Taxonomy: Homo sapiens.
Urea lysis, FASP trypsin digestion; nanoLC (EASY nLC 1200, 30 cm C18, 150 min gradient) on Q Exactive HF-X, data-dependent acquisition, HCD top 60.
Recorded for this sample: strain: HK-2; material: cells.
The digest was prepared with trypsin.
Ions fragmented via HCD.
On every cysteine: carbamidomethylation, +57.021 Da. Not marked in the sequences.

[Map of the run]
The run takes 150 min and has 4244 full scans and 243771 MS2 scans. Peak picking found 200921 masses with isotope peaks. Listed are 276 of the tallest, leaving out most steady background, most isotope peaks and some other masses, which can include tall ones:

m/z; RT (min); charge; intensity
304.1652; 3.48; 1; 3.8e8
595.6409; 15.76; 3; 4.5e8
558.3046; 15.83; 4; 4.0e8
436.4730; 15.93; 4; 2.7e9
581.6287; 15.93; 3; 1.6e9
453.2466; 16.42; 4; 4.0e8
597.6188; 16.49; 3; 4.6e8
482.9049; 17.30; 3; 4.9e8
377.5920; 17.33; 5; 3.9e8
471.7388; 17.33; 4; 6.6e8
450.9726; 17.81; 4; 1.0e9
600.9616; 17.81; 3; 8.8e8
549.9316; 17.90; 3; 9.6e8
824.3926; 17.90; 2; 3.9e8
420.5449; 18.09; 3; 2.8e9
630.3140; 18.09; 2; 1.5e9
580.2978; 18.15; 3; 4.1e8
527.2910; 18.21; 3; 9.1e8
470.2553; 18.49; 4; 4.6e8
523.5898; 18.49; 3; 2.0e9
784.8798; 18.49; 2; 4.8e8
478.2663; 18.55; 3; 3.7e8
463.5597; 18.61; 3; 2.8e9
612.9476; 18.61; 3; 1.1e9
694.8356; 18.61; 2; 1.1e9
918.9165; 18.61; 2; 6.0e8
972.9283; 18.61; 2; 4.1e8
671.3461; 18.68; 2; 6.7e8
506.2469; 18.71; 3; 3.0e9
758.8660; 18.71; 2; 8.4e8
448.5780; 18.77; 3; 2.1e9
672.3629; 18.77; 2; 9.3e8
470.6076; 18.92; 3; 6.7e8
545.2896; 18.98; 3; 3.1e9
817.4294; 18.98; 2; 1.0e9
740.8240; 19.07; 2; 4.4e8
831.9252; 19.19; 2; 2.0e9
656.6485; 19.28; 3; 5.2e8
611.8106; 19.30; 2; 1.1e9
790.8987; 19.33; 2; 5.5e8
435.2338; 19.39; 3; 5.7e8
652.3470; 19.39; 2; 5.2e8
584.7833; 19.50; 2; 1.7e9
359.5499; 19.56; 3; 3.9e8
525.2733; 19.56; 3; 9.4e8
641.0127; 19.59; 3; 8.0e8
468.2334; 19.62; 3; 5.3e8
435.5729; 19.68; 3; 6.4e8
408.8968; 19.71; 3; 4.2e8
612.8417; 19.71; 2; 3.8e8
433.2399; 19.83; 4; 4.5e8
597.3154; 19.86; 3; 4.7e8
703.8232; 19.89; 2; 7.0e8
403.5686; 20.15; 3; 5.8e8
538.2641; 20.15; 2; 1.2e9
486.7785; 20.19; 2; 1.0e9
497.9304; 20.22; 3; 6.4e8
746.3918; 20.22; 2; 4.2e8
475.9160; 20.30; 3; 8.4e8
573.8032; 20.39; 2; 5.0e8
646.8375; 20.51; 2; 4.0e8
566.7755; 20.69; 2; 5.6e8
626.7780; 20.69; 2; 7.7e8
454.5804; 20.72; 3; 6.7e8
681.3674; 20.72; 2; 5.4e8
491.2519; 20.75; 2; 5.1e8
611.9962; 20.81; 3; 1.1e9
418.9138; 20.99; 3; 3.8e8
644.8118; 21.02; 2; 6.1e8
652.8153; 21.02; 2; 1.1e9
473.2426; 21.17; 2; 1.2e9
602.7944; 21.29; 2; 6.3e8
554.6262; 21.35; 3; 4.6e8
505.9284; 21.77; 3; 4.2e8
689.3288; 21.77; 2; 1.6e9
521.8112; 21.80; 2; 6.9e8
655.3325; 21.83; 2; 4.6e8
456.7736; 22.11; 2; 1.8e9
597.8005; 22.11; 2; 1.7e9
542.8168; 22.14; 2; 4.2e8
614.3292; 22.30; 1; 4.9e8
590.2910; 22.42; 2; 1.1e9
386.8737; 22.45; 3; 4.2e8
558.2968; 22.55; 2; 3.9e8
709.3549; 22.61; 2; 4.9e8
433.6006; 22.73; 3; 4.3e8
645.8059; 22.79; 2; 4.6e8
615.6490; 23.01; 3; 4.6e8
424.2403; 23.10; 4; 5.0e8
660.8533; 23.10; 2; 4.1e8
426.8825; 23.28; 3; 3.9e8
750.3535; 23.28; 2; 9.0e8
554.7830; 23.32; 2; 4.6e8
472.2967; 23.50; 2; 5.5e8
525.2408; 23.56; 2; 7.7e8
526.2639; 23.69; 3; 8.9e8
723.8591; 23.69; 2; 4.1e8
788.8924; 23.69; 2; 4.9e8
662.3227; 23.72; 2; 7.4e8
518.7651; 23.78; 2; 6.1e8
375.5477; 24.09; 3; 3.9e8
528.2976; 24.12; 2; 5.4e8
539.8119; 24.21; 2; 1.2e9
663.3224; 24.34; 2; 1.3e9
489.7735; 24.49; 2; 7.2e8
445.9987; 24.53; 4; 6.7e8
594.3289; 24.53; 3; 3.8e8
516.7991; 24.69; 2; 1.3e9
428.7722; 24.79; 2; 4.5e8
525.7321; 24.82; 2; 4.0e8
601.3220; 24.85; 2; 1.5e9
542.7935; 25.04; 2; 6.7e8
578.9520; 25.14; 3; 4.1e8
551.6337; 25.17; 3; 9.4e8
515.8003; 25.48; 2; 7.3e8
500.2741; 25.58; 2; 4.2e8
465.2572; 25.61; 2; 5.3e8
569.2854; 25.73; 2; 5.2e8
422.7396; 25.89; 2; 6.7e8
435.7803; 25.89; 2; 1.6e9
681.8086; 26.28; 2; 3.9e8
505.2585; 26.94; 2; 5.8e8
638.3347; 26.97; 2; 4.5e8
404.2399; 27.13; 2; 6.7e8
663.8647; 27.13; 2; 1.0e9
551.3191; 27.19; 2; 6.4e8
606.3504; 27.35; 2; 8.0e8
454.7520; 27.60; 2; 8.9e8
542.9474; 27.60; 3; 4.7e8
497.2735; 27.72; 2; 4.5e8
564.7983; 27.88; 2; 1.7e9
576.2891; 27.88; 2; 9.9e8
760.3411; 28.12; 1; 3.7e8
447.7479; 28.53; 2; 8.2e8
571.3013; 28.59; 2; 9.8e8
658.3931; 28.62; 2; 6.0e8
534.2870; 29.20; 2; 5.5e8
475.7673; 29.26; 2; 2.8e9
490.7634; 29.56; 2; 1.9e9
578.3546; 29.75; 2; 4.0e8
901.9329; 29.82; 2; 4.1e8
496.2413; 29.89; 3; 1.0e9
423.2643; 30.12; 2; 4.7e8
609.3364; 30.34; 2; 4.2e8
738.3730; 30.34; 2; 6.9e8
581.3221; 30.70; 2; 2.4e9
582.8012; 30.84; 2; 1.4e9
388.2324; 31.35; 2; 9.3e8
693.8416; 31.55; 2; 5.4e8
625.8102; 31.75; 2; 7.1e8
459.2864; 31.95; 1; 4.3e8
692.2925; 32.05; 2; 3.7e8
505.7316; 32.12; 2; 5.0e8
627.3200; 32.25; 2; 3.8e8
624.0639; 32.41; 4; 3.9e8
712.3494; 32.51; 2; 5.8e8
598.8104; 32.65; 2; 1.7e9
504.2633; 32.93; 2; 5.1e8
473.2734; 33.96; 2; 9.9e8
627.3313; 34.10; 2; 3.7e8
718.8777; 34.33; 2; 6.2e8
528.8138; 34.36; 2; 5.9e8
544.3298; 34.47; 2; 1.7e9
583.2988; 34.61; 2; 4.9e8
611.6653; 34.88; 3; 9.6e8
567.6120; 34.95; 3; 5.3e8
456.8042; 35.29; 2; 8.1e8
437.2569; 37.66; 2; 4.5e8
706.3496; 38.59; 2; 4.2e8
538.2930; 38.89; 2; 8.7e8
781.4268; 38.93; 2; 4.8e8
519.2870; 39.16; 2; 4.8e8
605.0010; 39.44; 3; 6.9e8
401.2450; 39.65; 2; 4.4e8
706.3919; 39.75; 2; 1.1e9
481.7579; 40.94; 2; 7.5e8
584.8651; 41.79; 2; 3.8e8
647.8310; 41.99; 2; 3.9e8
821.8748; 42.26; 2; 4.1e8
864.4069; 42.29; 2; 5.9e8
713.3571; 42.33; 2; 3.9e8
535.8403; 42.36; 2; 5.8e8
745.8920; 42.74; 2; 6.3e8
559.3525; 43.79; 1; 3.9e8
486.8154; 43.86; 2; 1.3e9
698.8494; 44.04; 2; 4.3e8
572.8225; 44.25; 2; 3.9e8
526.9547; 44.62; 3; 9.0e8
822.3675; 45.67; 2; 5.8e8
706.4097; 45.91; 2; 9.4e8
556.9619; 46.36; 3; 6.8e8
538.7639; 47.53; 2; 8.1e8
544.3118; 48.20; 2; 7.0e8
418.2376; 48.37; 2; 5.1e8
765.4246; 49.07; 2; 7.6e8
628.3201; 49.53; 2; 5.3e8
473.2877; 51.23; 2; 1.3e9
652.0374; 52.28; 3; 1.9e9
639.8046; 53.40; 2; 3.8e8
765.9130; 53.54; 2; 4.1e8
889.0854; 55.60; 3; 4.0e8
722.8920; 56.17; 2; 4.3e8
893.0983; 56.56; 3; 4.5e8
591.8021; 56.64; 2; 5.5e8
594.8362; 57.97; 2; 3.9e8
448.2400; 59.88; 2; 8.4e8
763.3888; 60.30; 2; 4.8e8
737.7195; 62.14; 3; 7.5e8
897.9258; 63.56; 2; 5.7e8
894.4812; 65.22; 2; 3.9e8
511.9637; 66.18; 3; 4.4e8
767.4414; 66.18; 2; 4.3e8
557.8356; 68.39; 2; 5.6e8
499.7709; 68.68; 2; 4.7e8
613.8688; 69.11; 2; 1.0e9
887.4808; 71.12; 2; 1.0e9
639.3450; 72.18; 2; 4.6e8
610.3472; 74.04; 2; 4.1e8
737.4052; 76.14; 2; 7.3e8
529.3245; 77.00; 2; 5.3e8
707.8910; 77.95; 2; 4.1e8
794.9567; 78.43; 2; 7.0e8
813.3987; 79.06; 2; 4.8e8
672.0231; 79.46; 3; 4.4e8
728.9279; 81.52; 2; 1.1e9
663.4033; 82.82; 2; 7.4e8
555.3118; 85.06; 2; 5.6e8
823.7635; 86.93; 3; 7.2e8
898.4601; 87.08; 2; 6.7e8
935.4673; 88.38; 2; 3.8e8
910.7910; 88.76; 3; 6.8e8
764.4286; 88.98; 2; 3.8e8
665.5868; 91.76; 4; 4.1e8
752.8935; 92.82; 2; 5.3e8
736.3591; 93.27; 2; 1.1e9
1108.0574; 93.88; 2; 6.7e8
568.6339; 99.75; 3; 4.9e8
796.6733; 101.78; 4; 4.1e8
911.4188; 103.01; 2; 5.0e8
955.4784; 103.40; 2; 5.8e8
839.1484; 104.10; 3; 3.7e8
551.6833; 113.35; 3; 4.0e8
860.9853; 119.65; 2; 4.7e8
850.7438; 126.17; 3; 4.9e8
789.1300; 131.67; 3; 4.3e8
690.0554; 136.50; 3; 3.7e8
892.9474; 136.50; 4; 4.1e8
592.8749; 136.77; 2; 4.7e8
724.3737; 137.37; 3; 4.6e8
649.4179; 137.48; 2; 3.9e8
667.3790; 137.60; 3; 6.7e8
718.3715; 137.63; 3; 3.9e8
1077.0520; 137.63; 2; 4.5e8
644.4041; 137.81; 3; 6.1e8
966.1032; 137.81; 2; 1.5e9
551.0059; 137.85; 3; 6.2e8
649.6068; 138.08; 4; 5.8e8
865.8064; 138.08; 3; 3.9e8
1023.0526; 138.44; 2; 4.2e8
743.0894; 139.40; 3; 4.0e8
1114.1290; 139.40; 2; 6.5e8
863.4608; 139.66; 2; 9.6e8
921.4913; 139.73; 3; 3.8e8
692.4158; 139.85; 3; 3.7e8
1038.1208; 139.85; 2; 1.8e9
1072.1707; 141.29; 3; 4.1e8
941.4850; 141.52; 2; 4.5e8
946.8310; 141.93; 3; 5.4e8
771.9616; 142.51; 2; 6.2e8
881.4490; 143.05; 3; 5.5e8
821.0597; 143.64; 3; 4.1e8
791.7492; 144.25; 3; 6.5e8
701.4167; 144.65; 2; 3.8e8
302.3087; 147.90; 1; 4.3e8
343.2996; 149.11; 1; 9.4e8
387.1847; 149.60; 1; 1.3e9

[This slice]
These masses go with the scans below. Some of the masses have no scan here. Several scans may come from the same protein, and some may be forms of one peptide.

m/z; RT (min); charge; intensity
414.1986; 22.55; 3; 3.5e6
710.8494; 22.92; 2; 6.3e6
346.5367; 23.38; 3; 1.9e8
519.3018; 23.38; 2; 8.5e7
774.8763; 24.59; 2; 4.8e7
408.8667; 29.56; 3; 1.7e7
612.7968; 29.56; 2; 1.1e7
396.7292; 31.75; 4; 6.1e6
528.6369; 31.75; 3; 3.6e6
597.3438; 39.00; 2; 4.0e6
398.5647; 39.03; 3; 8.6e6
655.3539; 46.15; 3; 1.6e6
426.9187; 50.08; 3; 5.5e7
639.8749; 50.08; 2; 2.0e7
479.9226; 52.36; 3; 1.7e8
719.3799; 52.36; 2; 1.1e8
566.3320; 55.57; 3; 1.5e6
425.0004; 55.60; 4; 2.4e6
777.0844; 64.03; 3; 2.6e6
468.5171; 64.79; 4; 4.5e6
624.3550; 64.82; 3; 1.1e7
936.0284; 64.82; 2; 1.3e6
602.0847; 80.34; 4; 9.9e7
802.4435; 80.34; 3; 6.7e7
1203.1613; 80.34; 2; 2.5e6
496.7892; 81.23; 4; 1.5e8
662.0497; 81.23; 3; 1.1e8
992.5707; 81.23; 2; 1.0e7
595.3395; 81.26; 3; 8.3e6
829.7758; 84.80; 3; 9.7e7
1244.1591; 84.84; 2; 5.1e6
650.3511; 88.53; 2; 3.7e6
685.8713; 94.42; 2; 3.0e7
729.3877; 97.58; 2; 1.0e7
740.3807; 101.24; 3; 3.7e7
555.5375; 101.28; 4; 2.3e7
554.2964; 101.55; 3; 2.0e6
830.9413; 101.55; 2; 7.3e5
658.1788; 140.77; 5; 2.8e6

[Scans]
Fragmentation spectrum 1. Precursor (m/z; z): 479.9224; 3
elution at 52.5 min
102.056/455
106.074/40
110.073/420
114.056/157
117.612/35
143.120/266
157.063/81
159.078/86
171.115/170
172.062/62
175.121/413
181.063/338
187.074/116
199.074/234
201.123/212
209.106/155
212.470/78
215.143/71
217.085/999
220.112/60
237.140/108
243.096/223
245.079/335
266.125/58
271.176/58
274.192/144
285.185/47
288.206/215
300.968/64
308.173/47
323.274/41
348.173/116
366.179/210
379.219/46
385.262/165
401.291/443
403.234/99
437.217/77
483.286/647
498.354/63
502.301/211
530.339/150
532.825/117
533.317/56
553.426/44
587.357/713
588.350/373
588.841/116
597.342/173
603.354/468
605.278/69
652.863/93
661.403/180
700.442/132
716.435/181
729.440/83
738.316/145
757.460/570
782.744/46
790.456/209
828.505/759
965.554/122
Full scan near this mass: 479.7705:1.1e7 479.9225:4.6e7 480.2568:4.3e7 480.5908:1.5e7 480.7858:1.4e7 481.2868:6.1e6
Candidate: DEEVHAGLGELLR (secure)
Matched peaks: [(102.06, "Imm-E"), (110.07, "Imm-H"), (143.12, "GL-CO internal"), (159.08, "GE-CO internal"), (171.12, "GL internal"), (175.12, "y1"), (187.07, "GE internal"), (209.11, "HA internal"), (217.09, "a2"), (237.14, "VH internal"), (245.08, "b2"), (266.13, "HAG internal"), (271.18, "y2-NH3"), (288.21, "y2"), (308.17, "VHA internal"), (348.17, "EVH-H2O internal"), (366.18, "EVH internal"), (401.29, "y3"), (437.22, "EVHA internal"), (483.29, "y9++"), (530.34, "y4"), (532.83, "y10++"), (587.36, "y5"), (597.34, "y11++"), (652.86, "y12-H2O++"), (700.44, "y6"), (738.32, "b7"), (757.46, "y7"), (828.51, "y8"), (965.55, "y9")]

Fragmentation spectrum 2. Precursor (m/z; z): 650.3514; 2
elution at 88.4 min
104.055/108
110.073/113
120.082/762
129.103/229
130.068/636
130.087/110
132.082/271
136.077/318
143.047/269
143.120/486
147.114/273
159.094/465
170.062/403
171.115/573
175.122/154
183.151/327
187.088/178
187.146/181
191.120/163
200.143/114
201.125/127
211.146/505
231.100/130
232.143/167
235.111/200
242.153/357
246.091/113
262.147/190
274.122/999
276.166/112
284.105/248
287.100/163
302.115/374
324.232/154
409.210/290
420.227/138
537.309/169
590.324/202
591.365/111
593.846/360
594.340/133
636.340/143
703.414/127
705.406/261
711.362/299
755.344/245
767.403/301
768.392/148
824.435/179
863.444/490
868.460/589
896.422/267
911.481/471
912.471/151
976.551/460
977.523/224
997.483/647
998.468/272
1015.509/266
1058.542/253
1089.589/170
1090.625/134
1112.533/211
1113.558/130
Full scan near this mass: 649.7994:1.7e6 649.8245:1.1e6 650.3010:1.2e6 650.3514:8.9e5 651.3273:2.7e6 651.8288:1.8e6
Candidate: GLAFSLYQAMAK (secure)
Matched peaks: [(104.06, "Imm-M"), (120.08, "Imm-F"), (129.10, "y1-H2O"), (130.09, "y1-NH3"), (136.08, "Imm-Y"), (143.12, "a2"), (147.11, "y1"), (171.12, "b2"), (200.14, "y2-H2O"), (201.13, "y2-NH3"), (242.15, "b3"), (420.23, "y4"), (711.36, "y6"), (824.44, "y7"), (863.44, "b8-NH3"), (911.48, "y8"), (1058.54, "y9"), (1112.53, "y10-NH3")]

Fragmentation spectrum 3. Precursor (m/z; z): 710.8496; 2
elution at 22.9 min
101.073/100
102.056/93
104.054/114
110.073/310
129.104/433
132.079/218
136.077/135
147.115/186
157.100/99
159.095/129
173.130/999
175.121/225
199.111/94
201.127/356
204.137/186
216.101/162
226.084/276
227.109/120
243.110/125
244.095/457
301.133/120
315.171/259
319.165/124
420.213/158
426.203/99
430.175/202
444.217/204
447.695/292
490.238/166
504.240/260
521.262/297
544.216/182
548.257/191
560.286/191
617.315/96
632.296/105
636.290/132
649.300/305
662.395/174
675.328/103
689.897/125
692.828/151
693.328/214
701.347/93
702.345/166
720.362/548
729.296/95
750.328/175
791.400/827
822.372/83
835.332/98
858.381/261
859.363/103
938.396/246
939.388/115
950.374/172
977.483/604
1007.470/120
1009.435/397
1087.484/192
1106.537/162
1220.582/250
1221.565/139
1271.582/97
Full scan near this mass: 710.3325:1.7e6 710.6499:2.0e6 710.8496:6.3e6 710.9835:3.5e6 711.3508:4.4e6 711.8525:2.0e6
Candidate: SINEWAAQTTDGK (secure)
Matched peaks: [(101.07, "Imm-Q"), (102.06, "Imm-E"), (129.10, "y1-H2O"), (147.12, "y1"), (159.10, "Imm-W"), (173.13, "a2"), (201.13, "b2"), (204.14, "y2"), (315.17, "b3"), (319.17, "y3"), (420.21, "y4"), (426.20, "b4-H2O"), (430.18, "NEW internal"), (444.22, "b4"), (504.24, "y5-NH3"), (521.26, "y5"), (632.30, "y6-NH3"), (702.35, "y7-H2O"), (720.36, "y7"), (791.40, "y8"), (977.48, "y9"), (1106.54, "y10"), (1220.58, "y11")]

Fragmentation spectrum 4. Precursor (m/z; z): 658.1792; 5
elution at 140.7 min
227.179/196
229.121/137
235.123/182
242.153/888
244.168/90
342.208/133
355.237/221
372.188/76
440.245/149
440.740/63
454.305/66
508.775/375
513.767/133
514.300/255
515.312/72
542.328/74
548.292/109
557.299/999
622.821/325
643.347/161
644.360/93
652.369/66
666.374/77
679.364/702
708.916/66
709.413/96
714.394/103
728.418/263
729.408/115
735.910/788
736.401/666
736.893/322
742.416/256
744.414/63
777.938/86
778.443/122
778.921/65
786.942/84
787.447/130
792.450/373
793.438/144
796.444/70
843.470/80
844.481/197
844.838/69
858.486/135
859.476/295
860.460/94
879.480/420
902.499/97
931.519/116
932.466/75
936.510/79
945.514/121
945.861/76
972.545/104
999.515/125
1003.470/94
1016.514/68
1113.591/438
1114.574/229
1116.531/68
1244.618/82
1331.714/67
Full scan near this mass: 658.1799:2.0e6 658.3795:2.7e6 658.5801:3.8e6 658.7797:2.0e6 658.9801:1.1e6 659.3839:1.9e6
Candidate: LQIVEMPLAHK[+43.0058]LSSLIILMPHHVEPLER (probable)
Matched peaks: [(227.18, "LI internal"), (229.12, "VE internal"), (235.12, "PH internal"), (242.15, "b2"), (342.21, "IVE internal"), (355.24, "b3"), (440.25, "y7++"), (454.31, "b4"), (508.78, "y8++"), (514.30, "y4"), (548.29, "y9-H2O++"), (557.30, "y9++"), (622.82, "y10++"), (643.35, "y5"), (652.37, "b11++"), (679.36, "y11++"), (708.92, "b12++"), (709.41, "b12++ M+1"), (714.39, "b6"), (735.91, "y12++"), (742.42, "y6"), (786.94, "b14-H2O++"), (787.45, "b14-H2O++ M+1"), (792.45, "y13++"), (793.44, "b7-H2O"), (843.47, "b15-H2O++"), (858.49, "y22+++"), (879.48, "y7"), (999.52, "y8-NH3"), (1113.59, "y9"), (1244.62, "y10")]

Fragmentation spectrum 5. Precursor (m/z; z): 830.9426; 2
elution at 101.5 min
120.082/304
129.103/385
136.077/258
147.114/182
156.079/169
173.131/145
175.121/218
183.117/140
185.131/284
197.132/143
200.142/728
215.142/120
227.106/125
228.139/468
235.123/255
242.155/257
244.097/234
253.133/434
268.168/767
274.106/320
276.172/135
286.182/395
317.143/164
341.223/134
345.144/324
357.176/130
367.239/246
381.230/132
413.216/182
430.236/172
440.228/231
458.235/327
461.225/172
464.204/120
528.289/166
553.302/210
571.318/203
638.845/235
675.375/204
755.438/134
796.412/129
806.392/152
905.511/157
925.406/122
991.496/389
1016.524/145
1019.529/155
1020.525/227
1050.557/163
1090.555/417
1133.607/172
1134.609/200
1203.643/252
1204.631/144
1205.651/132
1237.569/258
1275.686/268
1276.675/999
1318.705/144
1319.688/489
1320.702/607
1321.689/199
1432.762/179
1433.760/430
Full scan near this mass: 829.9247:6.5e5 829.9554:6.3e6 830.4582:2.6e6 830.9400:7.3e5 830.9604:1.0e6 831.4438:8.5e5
Candidate: TDGALLVNAMFFKPH (secure)
Matched peaks: [(120.08, "Imm-F"), (156.08, "y1"), (235.12, "y2-H2O"), (242.16, "GAL internal"), (244.10, "DGA internal"), (253.13, "y2"), (274.11, "b3"), (345.14, "b4"), (381.23, "y3"), (430.24, "a5"), (458.24, "b5"), (464.20, "NAMF internal"), (528.29, "y4"), (553.30, "b6-H2O"), (571.32, "b6"), (675.38, "y5"), (806.39, "y6"), (991.50, "y8"), (1090.56, "y9"), (1203.64, "y10")]

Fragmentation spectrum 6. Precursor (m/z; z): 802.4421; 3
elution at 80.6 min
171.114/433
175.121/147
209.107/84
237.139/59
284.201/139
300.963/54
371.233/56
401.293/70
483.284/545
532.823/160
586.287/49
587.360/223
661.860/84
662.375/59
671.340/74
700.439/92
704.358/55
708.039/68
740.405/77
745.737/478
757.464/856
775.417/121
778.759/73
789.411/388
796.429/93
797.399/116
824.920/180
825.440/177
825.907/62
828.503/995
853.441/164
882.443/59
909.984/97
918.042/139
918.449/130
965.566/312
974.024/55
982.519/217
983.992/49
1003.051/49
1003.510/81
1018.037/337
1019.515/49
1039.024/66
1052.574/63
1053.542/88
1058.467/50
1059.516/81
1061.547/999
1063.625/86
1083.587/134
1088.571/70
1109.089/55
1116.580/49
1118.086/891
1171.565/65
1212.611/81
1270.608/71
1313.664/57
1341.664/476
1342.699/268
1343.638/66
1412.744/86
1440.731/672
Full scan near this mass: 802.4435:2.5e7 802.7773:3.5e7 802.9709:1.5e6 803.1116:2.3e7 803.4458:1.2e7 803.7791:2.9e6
Relative to scan 1, the neutral mass is about 967.56 Da heavier. The peaks in common include scan 1's y3, y5, y6, y7, y8, y9, y9++ and y10++. Moved by the same mass: that scan's b2 to 1212.61 (b11 here).
Candidate: AVLSAEQLRDEEVHAGLGELLR (secure)
Matched peaks: [(171.11, "b2"), (175.12, "y1"), (209.11, "HA internal"), (284.20, "b3"), (371.23, "b4"), (401.29, "y3"), (483.28, "y9++"), (532.82, "y10++"), (587.36, "y5"), (661.86, "y12++"), (671.34, "b12++"), (700.44, "y6"), (708.04, "y19+++"), (745.74, "y20+++"), (757.46, "y7"), (778.76, "y21+++"), (789.41, "b14++"), (796.43, "p-H2O+++"), (824.92, "b15++"), (828.50, "y8"), (853.44, "b16++"), (909.98, "b17++"), (965.57, "y9"), (974.02, "y17-NH3++"), (982.52, "y17++"), (1018.04, "y18++"), (1061.55, "y19++"), (1083.59, "b10"), (1109.09, "y20-H2O++"), (1118.09, "y20++"), (1212.61, "b11"), (1341.66, "b12"), (1412.74, "a13"), (1440.73, "b13")]

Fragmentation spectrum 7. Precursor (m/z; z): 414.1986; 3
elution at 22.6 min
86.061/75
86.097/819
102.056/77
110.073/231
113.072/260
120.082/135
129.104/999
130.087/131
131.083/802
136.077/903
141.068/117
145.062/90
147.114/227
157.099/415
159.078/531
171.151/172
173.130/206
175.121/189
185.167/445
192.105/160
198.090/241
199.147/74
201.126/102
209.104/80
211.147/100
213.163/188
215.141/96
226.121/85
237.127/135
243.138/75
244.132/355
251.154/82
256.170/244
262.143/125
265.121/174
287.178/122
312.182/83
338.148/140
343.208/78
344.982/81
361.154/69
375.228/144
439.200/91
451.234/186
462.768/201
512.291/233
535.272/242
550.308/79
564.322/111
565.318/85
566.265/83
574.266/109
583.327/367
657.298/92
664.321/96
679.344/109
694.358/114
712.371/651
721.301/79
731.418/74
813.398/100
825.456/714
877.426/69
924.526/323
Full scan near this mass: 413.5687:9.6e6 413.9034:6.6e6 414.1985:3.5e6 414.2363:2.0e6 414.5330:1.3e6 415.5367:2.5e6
Candidate: YTVGVM[+15.9949]MMHR (favoured)
Matched peaks: [(110.07, "Imm-H"), (136.08, "Imm-Y"), (175.12, "y1"), (237.13, "a2"), (265.12, "b2"), (312.18, "y2"), (361.15, "y5++"), (439.20, "y7++"), (574.27, "y4"), (657.30, "y5-CH4SO"), (721.30, "y5"), (813.40, "y7-CH4SO")]

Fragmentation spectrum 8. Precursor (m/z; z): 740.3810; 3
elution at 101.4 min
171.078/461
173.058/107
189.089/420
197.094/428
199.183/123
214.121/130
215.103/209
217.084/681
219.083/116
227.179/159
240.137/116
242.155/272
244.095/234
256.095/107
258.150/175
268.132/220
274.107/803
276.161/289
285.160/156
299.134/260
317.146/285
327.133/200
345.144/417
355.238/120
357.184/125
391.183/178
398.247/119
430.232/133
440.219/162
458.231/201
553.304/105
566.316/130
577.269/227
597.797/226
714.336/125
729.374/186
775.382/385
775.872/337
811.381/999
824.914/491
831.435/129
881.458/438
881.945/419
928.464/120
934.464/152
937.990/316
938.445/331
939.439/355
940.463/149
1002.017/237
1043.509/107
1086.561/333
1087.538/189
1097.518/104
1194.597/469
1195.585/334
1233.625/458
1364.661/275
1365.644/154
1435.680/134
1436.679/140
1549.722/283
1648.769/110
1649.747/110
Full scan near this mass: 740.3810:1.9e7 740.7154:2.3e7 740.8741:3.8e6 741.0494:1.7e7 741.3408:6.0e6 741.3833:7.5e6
Relative to scan 5, the neutral mass is about 558.25 Da heavier. Recurring here: that scan's b3, b4 and b5. Shifted by that mass: scan 5's y1 to 714.34 (y5 here), y2 to 811.38 (y6 here), y4 to 1086.56 (y8 here), y5 to 1233.63 (y9 here), y6 to 1364.66 (y10 here).
Candidate: TDGALLVNAMFFKPHWDEK (secure)
Matched peaks: [(173.06, "DG internal"), (189.09, "a2"), (199.18, "LL-CO internal"), (214.12, "VN internal"), (217.08, "b2"), (227.18, "LL internal"), (242.16, "GAL internal"), (244.10, "DGA internal"), (256.10, "b3-H2O"), (258.15, "y2-H2O"), (274.11, "b3"), (276.16, "y2"), (285.16, "VNA internal"), (327.13, "b4-H2O"), (345.14, "b4"), (355.24, "GALL internal"), (391.18, "y3"), (430.23, "a5"), (440.22, "b5-H2O"), (458.23, "b5"), (553.30, "b6-H2O"), (577.27, "y4"), (714.34, "y5"), (775.38, "y12++"), (811.38, "y6"), (824.91, "y13++"), (881.46, "y14++"), (937.99, "y15++"), (1002.02, "y17++"), (1086.56, "y8"), (1233.63, "y9"), (1364.66, "y10"), (1435.68, "y11"), (1436.68, "y11 M+1"), (1549.72, "y12"), (1648.77, "y13")]

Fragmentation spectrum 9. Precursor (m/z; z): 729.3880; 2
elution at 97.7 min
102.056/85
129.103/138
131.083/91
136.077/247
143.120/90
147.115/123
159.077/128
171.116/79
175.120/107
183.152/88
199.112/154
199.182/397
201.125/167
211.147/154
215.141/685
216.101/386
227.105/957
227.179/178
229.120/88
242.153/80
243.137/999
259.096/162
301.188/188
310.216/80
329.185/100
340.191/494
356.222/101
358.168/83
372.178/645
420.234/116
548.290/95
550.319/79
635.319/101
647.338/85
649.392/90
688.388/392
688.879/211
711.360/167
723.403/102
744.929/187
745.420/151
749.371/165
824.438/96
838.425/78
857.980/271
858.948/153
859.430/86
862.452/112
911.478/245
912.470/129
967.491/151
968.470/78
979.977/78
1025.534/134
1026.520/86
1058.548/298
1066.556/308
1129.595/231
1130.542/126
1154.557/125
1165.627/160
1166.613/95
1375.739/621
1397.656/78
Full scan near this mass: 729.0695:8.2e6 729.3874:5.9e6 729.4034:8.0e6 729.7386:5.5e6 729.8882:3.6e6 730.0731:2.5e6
Against scan 2, this peptide measures about 158.07 Da heavier. Shared peaks include that scan's y1, y4, y6, y7, y8 and y9. Shifted by that mass: that scan's b2 to 329.19 (b4 here).
Candidate: SAGLAFSLYQAMAK (secure)
Matched peaks: [(129.10, "y1-H2O"), (131.08, "a2"), (136.08, "Imm-Y"), (147.12, "y1"), (159.08, "b2"), (201.13, "y2-NH3"), (216.10, "b3"), (301.19, "a4"), (329.19, "b4"), (420.23, "y4"), (548.29, "y5"), (711.36, "y6"), (824.44, "y7"), (911.48, "y8"), (1058.55, "y9"), (1129.60, "y10")]

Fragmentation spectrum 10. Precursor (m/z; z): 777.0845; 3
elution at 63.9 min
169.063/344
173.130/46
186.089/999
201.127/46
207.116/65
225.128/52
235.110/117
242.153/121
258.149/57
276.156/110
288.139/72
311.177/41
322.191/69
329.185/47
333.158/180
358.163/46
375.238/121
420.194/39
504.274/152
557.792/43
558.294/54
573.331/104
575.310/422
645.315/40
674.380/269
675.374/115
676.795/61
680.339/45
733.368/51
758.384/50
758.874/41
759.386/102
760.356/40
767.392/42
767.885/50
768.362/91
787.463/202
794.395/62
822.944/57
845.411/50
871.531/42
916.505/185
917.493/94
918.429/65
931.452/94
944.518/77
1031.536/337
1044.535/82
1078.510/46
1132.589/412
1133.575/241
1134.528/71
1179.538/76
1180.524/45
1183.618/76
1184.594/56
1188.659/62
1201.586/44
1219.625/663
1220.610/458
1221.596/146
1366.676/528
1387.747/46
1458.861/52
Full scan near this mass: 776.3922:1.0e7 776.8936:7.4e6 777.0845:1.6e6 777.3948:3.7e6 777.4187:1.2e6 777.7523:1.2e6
Candidate: LQSINEWAAQTTDGKLPEVTK (probable)
Matched peaks: [(225.13, "b2-NH3"), (242.15, "b2"), (311.18, "b3-H2O"), (329.19, "b3"), (573.33, "y5"), (822.94, "y15++"), (871.53, "y8"), (1044.54, "y19++"), (1188.66, "y11"), (1387.75, "y13")]

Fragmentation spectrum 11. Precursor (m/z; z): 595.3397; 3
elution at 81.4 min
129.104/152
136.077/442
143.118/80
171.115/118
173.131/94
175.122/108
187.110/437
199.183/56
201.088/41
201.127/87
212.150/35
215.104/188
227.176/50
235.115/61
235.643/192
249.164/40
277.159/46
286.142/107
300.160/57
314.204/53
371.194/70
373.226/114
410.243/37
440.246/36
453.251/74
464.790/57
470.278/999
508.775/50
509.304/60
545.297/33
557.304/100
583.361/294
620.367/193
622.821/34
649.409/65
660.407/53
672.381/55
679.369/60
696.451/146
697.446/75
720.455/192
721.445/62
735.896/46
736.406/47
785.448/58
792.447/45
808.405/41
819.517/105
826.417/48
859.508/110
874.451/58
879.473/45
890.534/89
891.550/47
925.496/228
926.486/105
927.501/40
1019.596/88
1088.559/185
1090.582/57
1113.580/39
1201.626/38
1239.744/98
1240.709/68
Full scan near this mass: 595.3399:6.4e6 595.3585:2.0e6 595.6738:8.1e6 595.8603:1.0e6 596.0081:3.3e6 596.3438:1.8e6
Compared with scan 4, the neutral mass is about 1502.86 Da lighter. Shared peaks include scan 4's y7++, y8++, y9, y9++, y10++, y11++, y12++ and y13++.
Candidate: SLIILMPHHVEPLER (favoured)
Matched peaks: [(173.13, "a2"), (175.12, "y1"), (201.13, "b2"), (314.20, "b3"), (440.25, "y7++"), (508.78, "y8++"), (557.30, "y9++"), (622.82, "y10++"), (679.37, "y11++"), (735.90, "y12++"), (792.45, "y13++"), (879.47, "y7"), (1113.58, "y9")]

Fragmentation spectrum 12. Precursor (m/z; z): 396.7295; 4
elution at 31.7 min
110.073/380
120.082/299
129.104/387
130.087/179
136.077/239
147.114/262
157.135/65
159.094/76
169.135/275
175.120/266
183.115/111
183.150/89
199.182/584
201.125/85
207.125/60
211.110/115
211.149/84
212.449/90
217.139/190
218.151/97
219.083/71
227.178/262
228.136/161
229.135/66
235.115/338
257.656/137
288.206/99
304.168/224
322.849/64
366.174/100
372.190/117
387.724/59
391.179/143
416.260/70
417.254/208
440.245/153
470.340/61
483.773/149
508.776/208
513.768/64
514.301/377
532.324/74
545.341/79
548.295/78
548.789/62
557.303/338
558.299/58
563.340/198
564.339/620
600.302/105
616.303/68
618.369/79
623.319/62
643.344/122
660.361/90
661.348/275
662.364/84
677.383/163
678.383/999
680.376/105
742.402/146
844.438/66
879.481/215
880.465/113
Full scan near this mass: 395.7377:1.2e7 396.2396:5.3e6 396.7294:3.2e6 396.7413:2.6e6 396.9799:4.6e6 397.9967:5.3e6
Against scan 4, this peptide measures about 1702.97 Da lighter. Shared peaks include that scan's y4, y5, y6, y7, y7++, y8++ and y9++.
Candidate: IILMPHHVEPLER (secure)
Matched peaks: [(110.07, "Imm-H"), (175.12, "y1"), (199.18, "a2"), (227.18, "b2"), (257.66, "y4++"), (304.17, "y2"), (417.25, "y3"), (440.25, "y7++"), (508.78, "y8++"), (514.30, "y4"), (548.30, "y9-H2O++"), (548.79, "y9-NH3++"), (557.30, "y9++"), (643.34, "y5"), (742.40, "y6"), (879.48, "y7")]

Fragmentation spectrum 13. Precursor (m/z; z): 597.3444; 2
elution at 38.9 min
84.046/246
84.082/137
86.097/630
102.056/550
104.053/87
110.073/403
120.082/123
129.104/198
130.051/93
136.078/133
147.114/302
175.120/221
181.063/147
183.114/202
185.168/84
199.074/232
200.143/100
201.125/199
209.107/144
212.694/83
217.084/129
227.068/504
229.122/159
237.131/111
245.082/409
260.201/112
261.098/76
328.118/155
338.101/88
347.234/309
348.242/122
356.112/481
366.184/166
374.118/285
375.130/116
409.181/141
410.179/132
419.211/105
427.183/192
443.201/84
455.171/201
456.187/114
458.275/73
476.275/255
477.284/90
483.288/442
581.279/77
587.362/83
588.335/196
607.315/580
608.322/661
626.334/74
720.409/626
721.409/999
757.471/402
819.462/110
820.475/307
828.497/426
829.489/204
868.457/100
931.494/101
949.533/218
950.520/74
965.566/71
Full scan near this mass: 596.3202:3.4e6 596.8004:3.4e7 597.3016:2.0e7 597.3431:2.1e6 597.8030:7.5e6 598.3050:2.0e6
Relative to scan 1, this peptide measures about 244.07 Da lighter. The peaks in common include that scan's y1, y5, y7, y8, y9 and y9++.
Candidate: EVHAGLGELLR (secure)
Matched peaks: [(84.05, "Imm-E-H2O"), (86.10, "Imm-L/I"), (102.06, "a1"), (110.07, "Imm-H"), (175.12, "y1"), (201.13, "a2"), (229.12, "b2"), (366.18, "b3"), (419.21, "b4-H2O"), (483.29, "y9++"), (587.36, "y5"), (588.34, "p-H2O++"), (757.47, "y7"), (828.50, "y8"), (965.57, "y9")]

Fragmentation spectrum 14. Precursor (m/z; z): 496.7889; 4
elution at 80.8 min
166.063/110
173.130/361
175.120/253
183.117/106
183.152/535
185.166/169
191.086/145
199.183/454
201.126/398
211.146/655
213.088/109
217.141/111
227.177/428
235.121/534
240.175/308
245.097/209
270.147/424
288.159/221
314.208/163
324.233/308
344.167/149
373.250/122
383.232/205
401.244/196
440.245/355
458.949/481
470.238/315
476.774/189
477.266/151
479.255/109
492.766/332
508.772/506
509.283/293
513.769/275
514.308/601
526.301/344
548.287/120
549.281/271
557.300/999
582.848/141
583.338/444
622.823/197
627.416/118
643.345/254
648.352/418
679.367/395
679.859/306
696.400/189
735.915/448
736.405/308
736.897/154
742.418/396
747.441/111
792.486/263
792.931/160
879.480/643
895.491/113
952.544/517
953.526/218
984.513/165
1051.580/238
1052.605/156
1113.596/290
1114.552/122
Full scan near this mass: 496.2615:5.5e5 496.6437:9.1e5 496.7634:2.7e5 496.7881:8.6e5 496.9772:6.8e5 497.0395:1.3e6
Compared with scan 12, the neutral mass is about 400.24 Da heavier. Shared peaks include that scan's y1, y4, y5, y6, y7, y7++, y8++ and y9++. Shifted by that mass: scan 12's b2 to 627.42 (b6 here).
Candidate: LSSLIILMPHHVEPLER (secure)
Matched peaks: [(173.13, "a2"), (175.12, "y1"), (183.12, "b2-H2O"), (201.13, "b2"), (270.15, "b3-H2O"), (288.16, "b3"), (373.25, "a4"), (383.23, "b4-H2O"), (401.24, "b4"), (440.25, "y7++"), (508.77, "y8++"), (514.31, "y4"), (557.30, "y9++"), (622.82, "y10++"), (627.42, "b6"), (643.35, "y5"), (679.37, "y11++"), (735.92, "b13++"), (742.42, "y6"), (879.48, "y7"), (1113.60, "y9")]

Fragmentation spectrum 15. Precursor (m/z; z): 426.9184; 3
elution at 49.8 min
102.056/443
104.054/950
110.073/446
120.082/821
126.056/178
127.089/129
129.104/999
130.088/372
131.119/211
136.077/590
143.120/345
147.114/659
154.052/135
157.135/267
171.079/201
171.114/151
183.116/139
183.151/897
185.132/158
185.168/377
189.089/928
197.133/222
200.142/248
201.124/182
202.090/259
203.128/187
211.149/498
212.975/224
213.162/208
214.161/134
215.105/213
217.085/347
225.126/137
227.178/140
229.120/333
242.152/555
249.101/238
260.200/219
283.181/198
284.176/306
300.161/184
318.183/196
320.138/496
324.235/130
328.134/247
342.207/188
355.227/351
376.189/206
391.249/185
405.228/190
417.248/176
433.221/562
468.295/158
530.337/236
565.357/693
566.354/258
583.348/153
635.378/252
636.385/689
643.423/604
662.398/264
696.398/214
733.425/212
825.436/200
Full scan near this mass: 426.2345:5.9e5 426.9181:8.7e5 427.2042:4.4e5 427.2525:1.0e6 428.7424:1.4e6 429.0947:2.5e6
Candidate: LQIVEMPLAHK (secure)
Matched peaks: [(102.06, "Imm-E"), (104.05, "Imm-M"), (110.07, "Imm-H"), (129.10, "y1-H2O"), (130.09, "y1-NH3"), (147.11, "y1"), (214.16, "a2"), (225.13, "b2-NH3"), (242.15, "b2"), (283.18, "y5++"), (284.18, "y2"), (342.21, "IVE internal"), (355.23, "b3"), (468.30, "y4"), (565.36, "y5"), (583.35, "b5"), (696.40, "y6"), (825.44, "y7")]

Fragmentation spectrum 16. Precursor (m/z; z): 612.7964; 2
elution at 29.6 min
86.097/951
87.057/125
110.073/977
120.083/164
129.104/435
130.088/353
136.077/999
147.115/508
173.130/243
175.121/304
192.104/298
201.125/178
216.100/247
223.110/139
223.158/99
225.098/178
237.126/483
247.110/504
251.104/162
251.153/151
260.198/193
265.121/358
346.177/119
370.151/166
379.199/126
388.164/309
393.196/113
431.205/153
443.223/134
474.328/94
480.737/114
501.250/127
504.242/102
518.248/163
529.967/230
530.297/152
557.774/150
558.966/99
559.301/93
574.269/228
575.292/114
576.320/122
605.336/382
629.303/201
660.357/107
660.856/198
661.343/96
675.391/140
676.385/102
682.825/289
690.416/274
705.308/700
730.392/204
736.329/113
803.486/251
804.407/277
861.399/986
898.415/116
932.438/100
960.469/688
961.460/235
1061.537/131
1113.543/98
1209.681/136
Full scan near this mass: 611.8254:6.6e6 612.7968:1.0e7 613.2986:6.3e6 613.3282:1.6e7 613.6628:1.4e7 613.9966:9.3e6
Candidate: YTVGVMMMHR (secure)
Matched peaks: [(110.07, "Imm-H"), (136.08, "Imm-Y"), (173.13, "TV-CO internal"), (175.12, "y1"), (201.13, "TV internal"), (237.13, "a2"), (247.11, "b2-H2O"), (265.12, "b2"), (346.18, "b3-H2O"), (431.21, "y7++"), (443.22, "y3"), (480.74, "y8++"), (574.27, "y4"), (705.31, "y5"), (861.40, "y7"), (960.47, "y8")]

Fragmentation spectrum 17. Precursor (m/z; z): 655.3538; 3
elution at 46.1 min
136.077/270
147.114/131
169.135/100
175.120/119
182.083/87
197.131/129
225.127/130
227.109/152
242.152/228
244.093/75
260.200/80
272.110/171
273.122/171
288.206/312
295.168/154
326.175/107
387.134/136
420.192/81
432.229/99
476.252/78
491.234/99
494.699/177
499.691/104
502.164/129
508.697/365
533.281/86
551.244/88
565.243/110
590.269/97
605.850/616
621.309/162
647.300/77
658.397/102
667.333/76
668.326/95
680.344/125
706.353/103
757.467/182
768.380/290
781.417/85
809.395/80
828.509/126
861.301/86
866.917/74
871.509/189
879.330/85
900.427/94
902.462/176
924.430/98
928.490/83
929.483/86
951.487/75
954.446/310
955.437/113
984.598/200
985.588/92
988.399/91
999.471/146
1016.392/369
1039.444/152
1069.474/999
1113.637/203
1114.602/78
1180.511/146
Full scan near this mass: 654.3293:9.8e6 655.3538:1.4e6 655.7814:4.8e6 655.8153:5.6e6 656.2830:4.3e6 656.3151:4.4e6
Against scan 6, this peptide measures about 441.26 Da lighter. Shared peaks include scan 6's y1, y7 and y8. Shifted by that mass: scan 6's b13 to 999.47 (b8 here).
Candidate: EQLRDEEVHAGLGELLR (favoured)
Matched peaks: [(175.12, "y1"), (288.21, "y2"), (491.23, "b8-H2O++"), (680.34, "b12-H2O++"), (757.47, "y7"), (828.51, "y8"), (900.43, "b7"), (999.47, "b8")]

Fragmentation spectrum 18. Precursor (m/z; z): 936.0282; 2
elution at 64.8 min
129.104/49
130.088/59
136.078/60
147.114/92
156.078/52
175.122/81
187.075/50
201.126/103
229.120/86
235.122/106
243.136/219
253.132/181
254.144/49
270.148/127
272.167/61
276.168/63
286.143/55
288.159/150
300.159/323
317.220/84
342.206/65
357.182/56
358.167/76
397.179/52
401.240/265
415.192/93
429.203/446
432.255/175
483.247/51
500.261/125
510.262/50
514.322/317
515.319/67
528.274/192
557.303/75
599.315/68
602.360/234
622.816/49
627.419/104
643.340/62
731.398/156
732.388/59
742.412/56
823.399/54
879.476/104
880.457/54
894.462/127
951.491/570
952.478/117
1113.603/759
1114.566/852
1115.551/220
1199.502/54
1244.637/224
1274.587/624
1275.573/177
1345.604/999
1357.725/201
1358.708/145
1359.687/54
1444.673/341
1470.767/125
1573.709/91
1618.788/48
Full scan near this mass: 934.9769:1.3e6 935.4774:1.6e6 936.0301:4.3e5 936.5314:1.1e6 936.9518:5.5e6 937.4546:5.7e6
Against scan 14, this peptide measures about 113.08 Da lighter. Recurring here: scan 14's y1, y5, y6, y7, y9++ and y10++. Shifted by that mass: that scan's b4 to 288.16 (b3 here), b6 to 514.32 (b5 here).
Candidate: SSLIILMPHHVEPLER (secure)
Matched peaks: [(175.12, "y1"), (270.15, "b3-H2O"), (288.16, "b3"), (401.24, "b4"), (500.26, "y8-NH3++"), (514.32, "b5"), (557.30, "y9++"), (622.82, "y10++"), (627.42, "b6"), (643.34, "y5"), (742.41, "y6"), (879.48, "y7"), (1244.64, "y10"), (1357.73, "b12"), (1470.77, "y12")]

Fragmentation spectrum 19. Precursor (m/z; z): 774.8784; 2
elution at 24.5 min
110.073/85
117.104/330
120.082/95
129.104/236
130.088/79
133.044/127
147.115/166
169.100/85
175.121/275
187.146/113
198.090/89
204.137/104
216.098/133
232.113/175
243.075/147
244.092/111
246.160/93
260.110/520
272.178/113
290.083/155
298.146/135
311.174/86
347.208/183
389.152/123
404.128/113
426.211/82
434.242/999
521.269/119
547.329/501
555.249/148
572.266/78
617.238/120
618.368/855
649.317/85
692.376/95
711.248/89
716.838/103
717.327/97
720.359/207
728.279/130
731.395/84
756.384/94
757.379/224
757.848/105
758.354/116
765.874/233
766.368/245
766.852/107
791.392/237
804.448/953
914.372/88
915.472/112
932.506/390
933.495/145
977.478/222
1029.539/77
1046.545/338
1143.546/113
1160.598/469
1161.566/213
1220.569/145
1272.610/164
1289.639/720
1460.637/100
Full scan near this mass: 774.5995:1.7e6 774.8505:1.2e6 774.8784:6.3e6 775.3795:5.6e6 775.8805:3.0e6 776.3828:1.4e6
Relative to scan 3, this peptide measures about 128.06 Da heavier. Recurring here: scan 3's y1, y2, y5, y7, y8, y9 and y11. Moved by the same mass: that scan's b4 to 572.27 (b5 here).
Candidate: QSINEWAAQTTDGK (secure)
Matched peaks: [(129.10, "y1-H2O"), (130.09, "y1-NH3"), (147.12, "y1"), (198.09, "b2-H2O"), (204.14, "y2"), (216.10, "b2"), (311.17, "b3-H2O"), (521.27, "y5"), (555.25, "b5-NH3"), (572.27, "b5"), (649.32, "y6"), (720.36, "y7"), (758.35, "b6"), (765.87, "p-H2O++"), (766.37, "p-NH3++"), (791.39, "y8"), (977.48, "y9"), (1220.57, "y11")]

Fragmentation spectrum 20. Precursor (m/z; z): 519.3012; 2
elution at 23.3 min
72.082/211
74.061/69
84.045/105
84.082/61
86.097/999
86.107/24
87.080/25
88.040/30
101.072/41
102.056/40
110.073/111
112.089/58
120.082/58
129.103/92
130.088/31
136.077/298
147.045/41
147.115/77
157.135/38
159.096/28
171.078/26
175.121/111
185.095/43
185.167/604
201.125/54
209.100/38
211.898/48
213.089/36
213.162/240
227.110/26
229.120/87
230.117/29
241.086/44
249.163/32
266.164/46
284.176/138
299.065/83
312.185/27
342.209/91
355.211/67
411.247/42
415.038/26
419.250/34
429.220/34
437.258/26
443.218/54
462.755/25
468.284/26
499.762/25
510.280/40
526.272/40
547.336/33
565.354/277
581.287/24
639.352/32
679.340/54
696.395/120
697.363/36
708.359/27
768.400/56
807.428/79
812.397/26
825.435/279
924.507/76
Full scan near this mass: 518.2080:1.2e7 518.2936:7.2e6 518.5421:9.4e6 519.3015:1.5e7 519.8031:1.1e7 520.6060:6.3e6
Against scan 15, the neutral mass is about 241.15 Da lighter. Recurring here: scan 15's y1, y2, y5, y6 and y7. Moved by the same mass: that scan's b5 to 342.21 (b3 here).
Candidate: IVEMPLAHK (secure)
Matched peaks: [(72.08, "Imm-V"), (84.05, "Imm-E-H2O"), (84.08, "Imm-K-NH3"), (86.10, "Imm-L/I"), (102.06, "Imm-E"), (110.07, "Imm-H"), (129.10, "y1-H2O"), (130.09, "y1-NH3"), (147.12, "y1"), (185.17, "a2"), (201.13, "VE-CO internal"), (213.16, "b2"), (229.12, "VE internal"), (266.16, "y2-H2O"), (284.18, "y2"), (342.21, "b3"), (355.21, "y3"), (462.76, "y8++"), (565.35, "y5"), (696.40, "y6"), (807.43, "y7-H2O"), (825.44, "y7"), (924.51, "y8")]

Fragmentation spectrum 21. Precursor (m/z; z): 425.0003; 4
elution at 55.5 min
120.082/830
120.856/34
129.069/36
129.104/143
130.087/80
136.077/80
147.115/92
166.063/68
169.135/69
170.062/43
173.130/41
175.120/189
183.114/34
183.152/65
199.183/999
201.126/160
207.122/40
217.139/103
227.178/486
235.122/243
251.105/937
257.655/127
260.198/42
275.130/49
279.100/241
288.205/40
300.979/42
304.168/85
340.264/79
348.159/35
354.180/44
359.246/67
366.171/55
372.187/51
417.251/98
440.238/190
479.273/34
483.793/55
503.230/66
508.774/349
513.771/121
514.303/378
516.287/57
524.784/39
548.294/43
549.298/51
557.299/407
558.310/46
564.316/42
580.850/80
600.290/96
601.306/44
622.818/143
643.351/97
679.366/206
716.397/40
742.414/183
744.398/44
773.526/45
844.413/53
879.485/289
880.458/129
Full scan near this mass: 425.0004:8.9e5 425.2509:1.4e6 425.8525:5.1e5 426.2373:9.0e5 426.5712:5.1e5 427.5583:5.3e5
Relative to scan 12, the neutral mass is about 113.08 Da heavier. The peaks in common include scan 12's y4, y4++, y5, y6, y7, y7++, y8++ and y9++.
Candidate: LIILMPHHVEPLER (secure)
Matched peaks: [(175.12, "y1"), (199.18, "a2"), (227.18, "b2"), (235.12, "PH internal"), (257.66, "y4++"), (275.13, "HH internal"), (304.17, "y2"), (340.26, "b3"), (417.25, "y3"), (440.24, "y7++"), (508.77, "y8++"), (514.30, "y4"), (548.29, "y9-H2O++"), (557.30, "y9++"), (622.82, "y10++"), (643.35, "y5"), (679.37, "y11++"), (742.41, "y6"), (879.49, "y7")]

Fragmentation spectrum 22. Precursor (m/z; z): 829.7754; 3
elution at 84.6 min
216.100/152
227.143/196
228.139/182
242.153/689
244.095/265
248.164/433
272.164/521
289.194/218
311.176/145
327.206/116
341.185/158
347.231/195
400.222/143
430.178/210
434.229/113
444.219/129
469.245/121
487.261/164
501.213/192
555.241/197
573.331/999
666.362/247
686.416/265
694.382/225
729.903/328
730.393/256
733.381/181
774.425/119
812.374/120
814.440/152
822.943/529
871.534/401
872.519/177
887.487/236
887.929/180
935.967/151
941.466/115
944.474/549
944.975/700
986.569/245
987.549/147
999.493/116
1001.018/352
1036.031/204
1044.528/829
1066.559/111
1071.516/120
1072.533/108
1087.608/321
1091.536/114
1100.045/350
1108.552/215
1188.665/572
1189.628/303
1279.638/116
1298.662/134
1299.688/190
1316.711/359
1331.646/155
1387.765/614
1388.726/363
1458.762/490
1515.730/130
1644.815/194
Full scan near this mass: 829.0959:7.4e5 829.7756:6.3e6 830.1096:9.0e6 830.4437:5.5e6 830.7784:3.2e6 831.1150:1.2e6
Relative to scan 10, the neutral mass is about 158.07 Da heavier. Recurring here: that scan's y5, y8, y11, y13, y15++ and y19++. Shifted by that mass: that scan's b2 to 400.22 (b4 here), b3 to 487.26 (b5 here).
Candidate: SALQSINEWAAQTTDGKLPEVTK (secure)
Matched peaks: [(216.10, "QS internal"), (228.14, "IN internal"), (242.15, "LQ internal"), (244.10, "NE internal"), (248.16, "y2"), (272.16, "b3"), (347.23, "y3"), (400.22, "b4"), (430.18, "NEW internal"), (469.25, "b5-H2O"), (487.26, "b5"), (501.21, "NEWA internal"), (573.33, "y5"), (686.42, "y6"), (694.38, "y13++"), (729.90, "y14++"), (814.44, "y15-NH3++"), (822.94, "y15++"), (871.53, "y8"), (935.97, "y17-NH3++"), (944.47, "y17++"), (944.98, "y17++ M+1"), (986.57, "y9"), (1001.02, "y18++"), (1036.03, "y19-NH3++"), (1044.53, "y19++"), (1087.61, "y10"), (1100.05, "y20-NH3++"), (1108.55, "y20++"), (1188.67, "y11"), (1299.69, "y12-NH3"), (1316.71, "y12"), (1387.77, "y13"), (1458.76, "y14")]

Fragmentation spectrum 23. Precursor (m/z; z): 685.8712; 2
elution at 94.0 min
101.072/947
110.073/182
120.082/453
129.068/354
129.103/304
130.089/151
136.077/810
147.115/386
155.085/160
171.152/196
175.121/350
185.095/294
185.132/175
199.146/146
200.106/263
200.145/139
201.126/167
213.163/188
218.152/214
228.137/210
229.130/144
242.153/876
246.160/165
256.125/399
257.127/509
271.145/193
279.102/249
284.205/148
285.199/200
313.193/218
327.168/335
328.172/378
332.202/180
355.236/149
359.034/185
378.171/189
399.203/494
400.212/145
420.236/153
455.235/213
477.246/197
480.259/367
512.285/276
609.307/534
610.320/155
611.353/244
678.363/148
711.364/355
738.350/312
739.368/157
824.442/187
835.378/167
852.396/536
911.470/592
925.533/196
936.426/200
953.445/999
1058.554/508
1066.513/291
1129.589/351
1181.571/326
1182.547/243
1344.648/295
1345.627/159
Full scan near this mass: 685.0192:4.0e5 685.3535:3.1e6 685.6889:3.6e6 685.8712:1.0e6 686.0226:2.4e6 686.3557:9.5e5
Compared with scan 2, this peptide measures about 71.04 Da heavier. Recurring here: that scan's y1, y4, y6, y7, y8 and y9. Shifted by that mass: scan 2's b2 to 242.15 (b3 here), b3 to 313.19 (b4 here).
Candidate: AGLAFSLYQAMAK (secure)
Matched peaks: [(101.07, "a2"), (120.08, "Imm-F"), (129.07, "b2"), (129.10, "y1-H2O"), (130.09, "y1-NH3"), (136.08, "Imm-Y"), (147.12, "y1"), (201.13, "y2-NH3"), (218.15, "y2"), (242.15, "b3"), (313.19, "b4"), (332.20, "LAF internal"), (420.24, "y4"), (711.36, "y6"), (824.44, "y7"), (911.47, "y8"), (1058.55, "y9"), (1129.59, "y10")]

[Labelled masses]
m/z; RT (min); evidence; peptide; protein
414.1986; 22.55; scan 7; YTVGVM[+15.9949]MMHR (uncertain); SERPINH1, if the peptide is right
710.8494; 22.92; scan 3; SINEWAAQTTDGK; SERPINH1
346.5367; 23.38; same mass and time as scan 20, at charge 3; IVEMPLAHK; SERPINH1
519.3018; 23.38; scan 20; IVEMPLAHK; SERPINH1
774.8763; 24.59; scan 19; QSINEWAAQTTDGK; SERPINH1
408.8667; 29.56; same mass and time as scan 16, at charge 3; YTVGVMMMHR; SERPINH1
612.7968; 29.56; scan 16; YTVGVMMMHR; SERPINH1
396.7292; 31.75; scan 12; IILMPHHVEPLER; SERPINH1
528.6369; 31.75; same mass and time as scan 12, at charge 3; IILMPHHVEPLER; SERPINH1
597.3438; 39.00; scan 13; EVHAGLGELLR; SERPINH1
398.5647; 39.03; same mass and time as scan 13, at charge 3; EVHAGLGELLR; SERPINH1
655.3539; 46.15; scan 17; EQLRDEEVHAGLGELLR (uncertain); SERPINH1, if the peptide is right
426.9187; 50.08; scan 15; LQIVEMPLAHK; SERPINH1
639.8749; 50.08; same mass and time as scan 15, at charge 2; LQIVEMPLAHK; SERPINH1
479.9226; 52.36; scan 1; DEEVHAGLGELLR; SERPINH1
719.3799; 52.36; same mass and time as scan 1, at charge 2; DEEVHAGLGELLR; SERPINH1
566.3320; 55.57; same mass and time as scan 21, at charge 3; LIILMPHHVEPLER; SERPINH1
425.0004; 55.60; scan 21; LIILMPHHVEPLER; SERPINH1
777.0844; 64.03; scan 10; LQSINEWAAQTTDGKLPEVTK; SERPINH1
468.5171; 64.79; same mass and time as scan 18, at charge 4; SSLIILMPHHVEPLER; SERPINH1
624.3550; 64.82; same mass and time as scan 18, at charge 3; SSLIILMPHHVEPLER; SERPINH1
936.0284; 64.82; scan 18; SSLIILMPHHVEPLER; SERPINH1
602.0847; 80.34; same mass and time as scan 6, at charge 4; AVLSAEQLRDEEVHAGLGELLR; SERPINH1
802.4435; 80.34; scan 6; AVLSAEQLRDEEVHAGLGELLR; SERPINH1
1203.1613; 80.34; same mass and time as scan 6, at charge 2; AVLSAEQLRDEEVHAGLGELLR; SERPINH1
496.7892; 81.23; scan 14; LSSLIILMPHHVEPLER; SERPINH1
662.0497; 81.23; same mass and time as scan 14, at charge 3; LSSLIILMPHHVEPLER; SERPINH1
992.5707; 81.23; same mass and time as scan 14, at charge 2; LSSLIILMPHHVEPLER; SERPINH1
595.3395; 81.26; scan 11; SLIILMPHHVEPLER (uncertain); SERPINH1, if the peptide is right
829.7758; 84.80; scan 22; SALQSINEWAAQTTDGKLPEVTK; SERPINH1
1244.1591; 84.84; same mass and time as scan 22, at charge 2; SALQSINEWAAQTTDGKLPEVTK; SERPINH1
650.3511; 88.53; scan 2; GLAFSLYQAMAK; SERPINH1
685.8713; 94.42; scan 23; AGLAFSLYQAMAK; SERPINH1
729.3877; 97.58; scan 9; SAGLAFSLYQAMAK; SERPINH1
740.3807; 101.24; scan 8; TDGALLVNAMFFKPHWDEK; SERPINH1
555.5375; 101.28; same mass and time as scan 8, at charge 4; TDGALLVNAMFFKPHWDEK; SERPINH1
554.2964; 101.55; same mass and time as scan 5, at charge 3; TDGALLVNAMFFKPH; SERPINH1
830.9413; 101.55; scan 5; TDGALLVNAMFFKPH; SERPINH1
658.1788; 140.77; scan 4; LQIVEMPLAHK[+43.0058]LSSLIILMPHHVEPLER; SERPINH1

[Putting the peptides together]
- Scans 1, 2, 3, 4, 5, 6, 8, 9, 10, 12, 13, 14, 15, 16, 18, 19, 20, 21, 22 and 23: 20 peptides of Serpin H1 (SERPINH1, P50454). These scans cover residues 47-60, 95-116, 168-190, 195-213, 230-239 and 253-280 of its 418 residues. Scans 7, 11 and 17 may belong here too.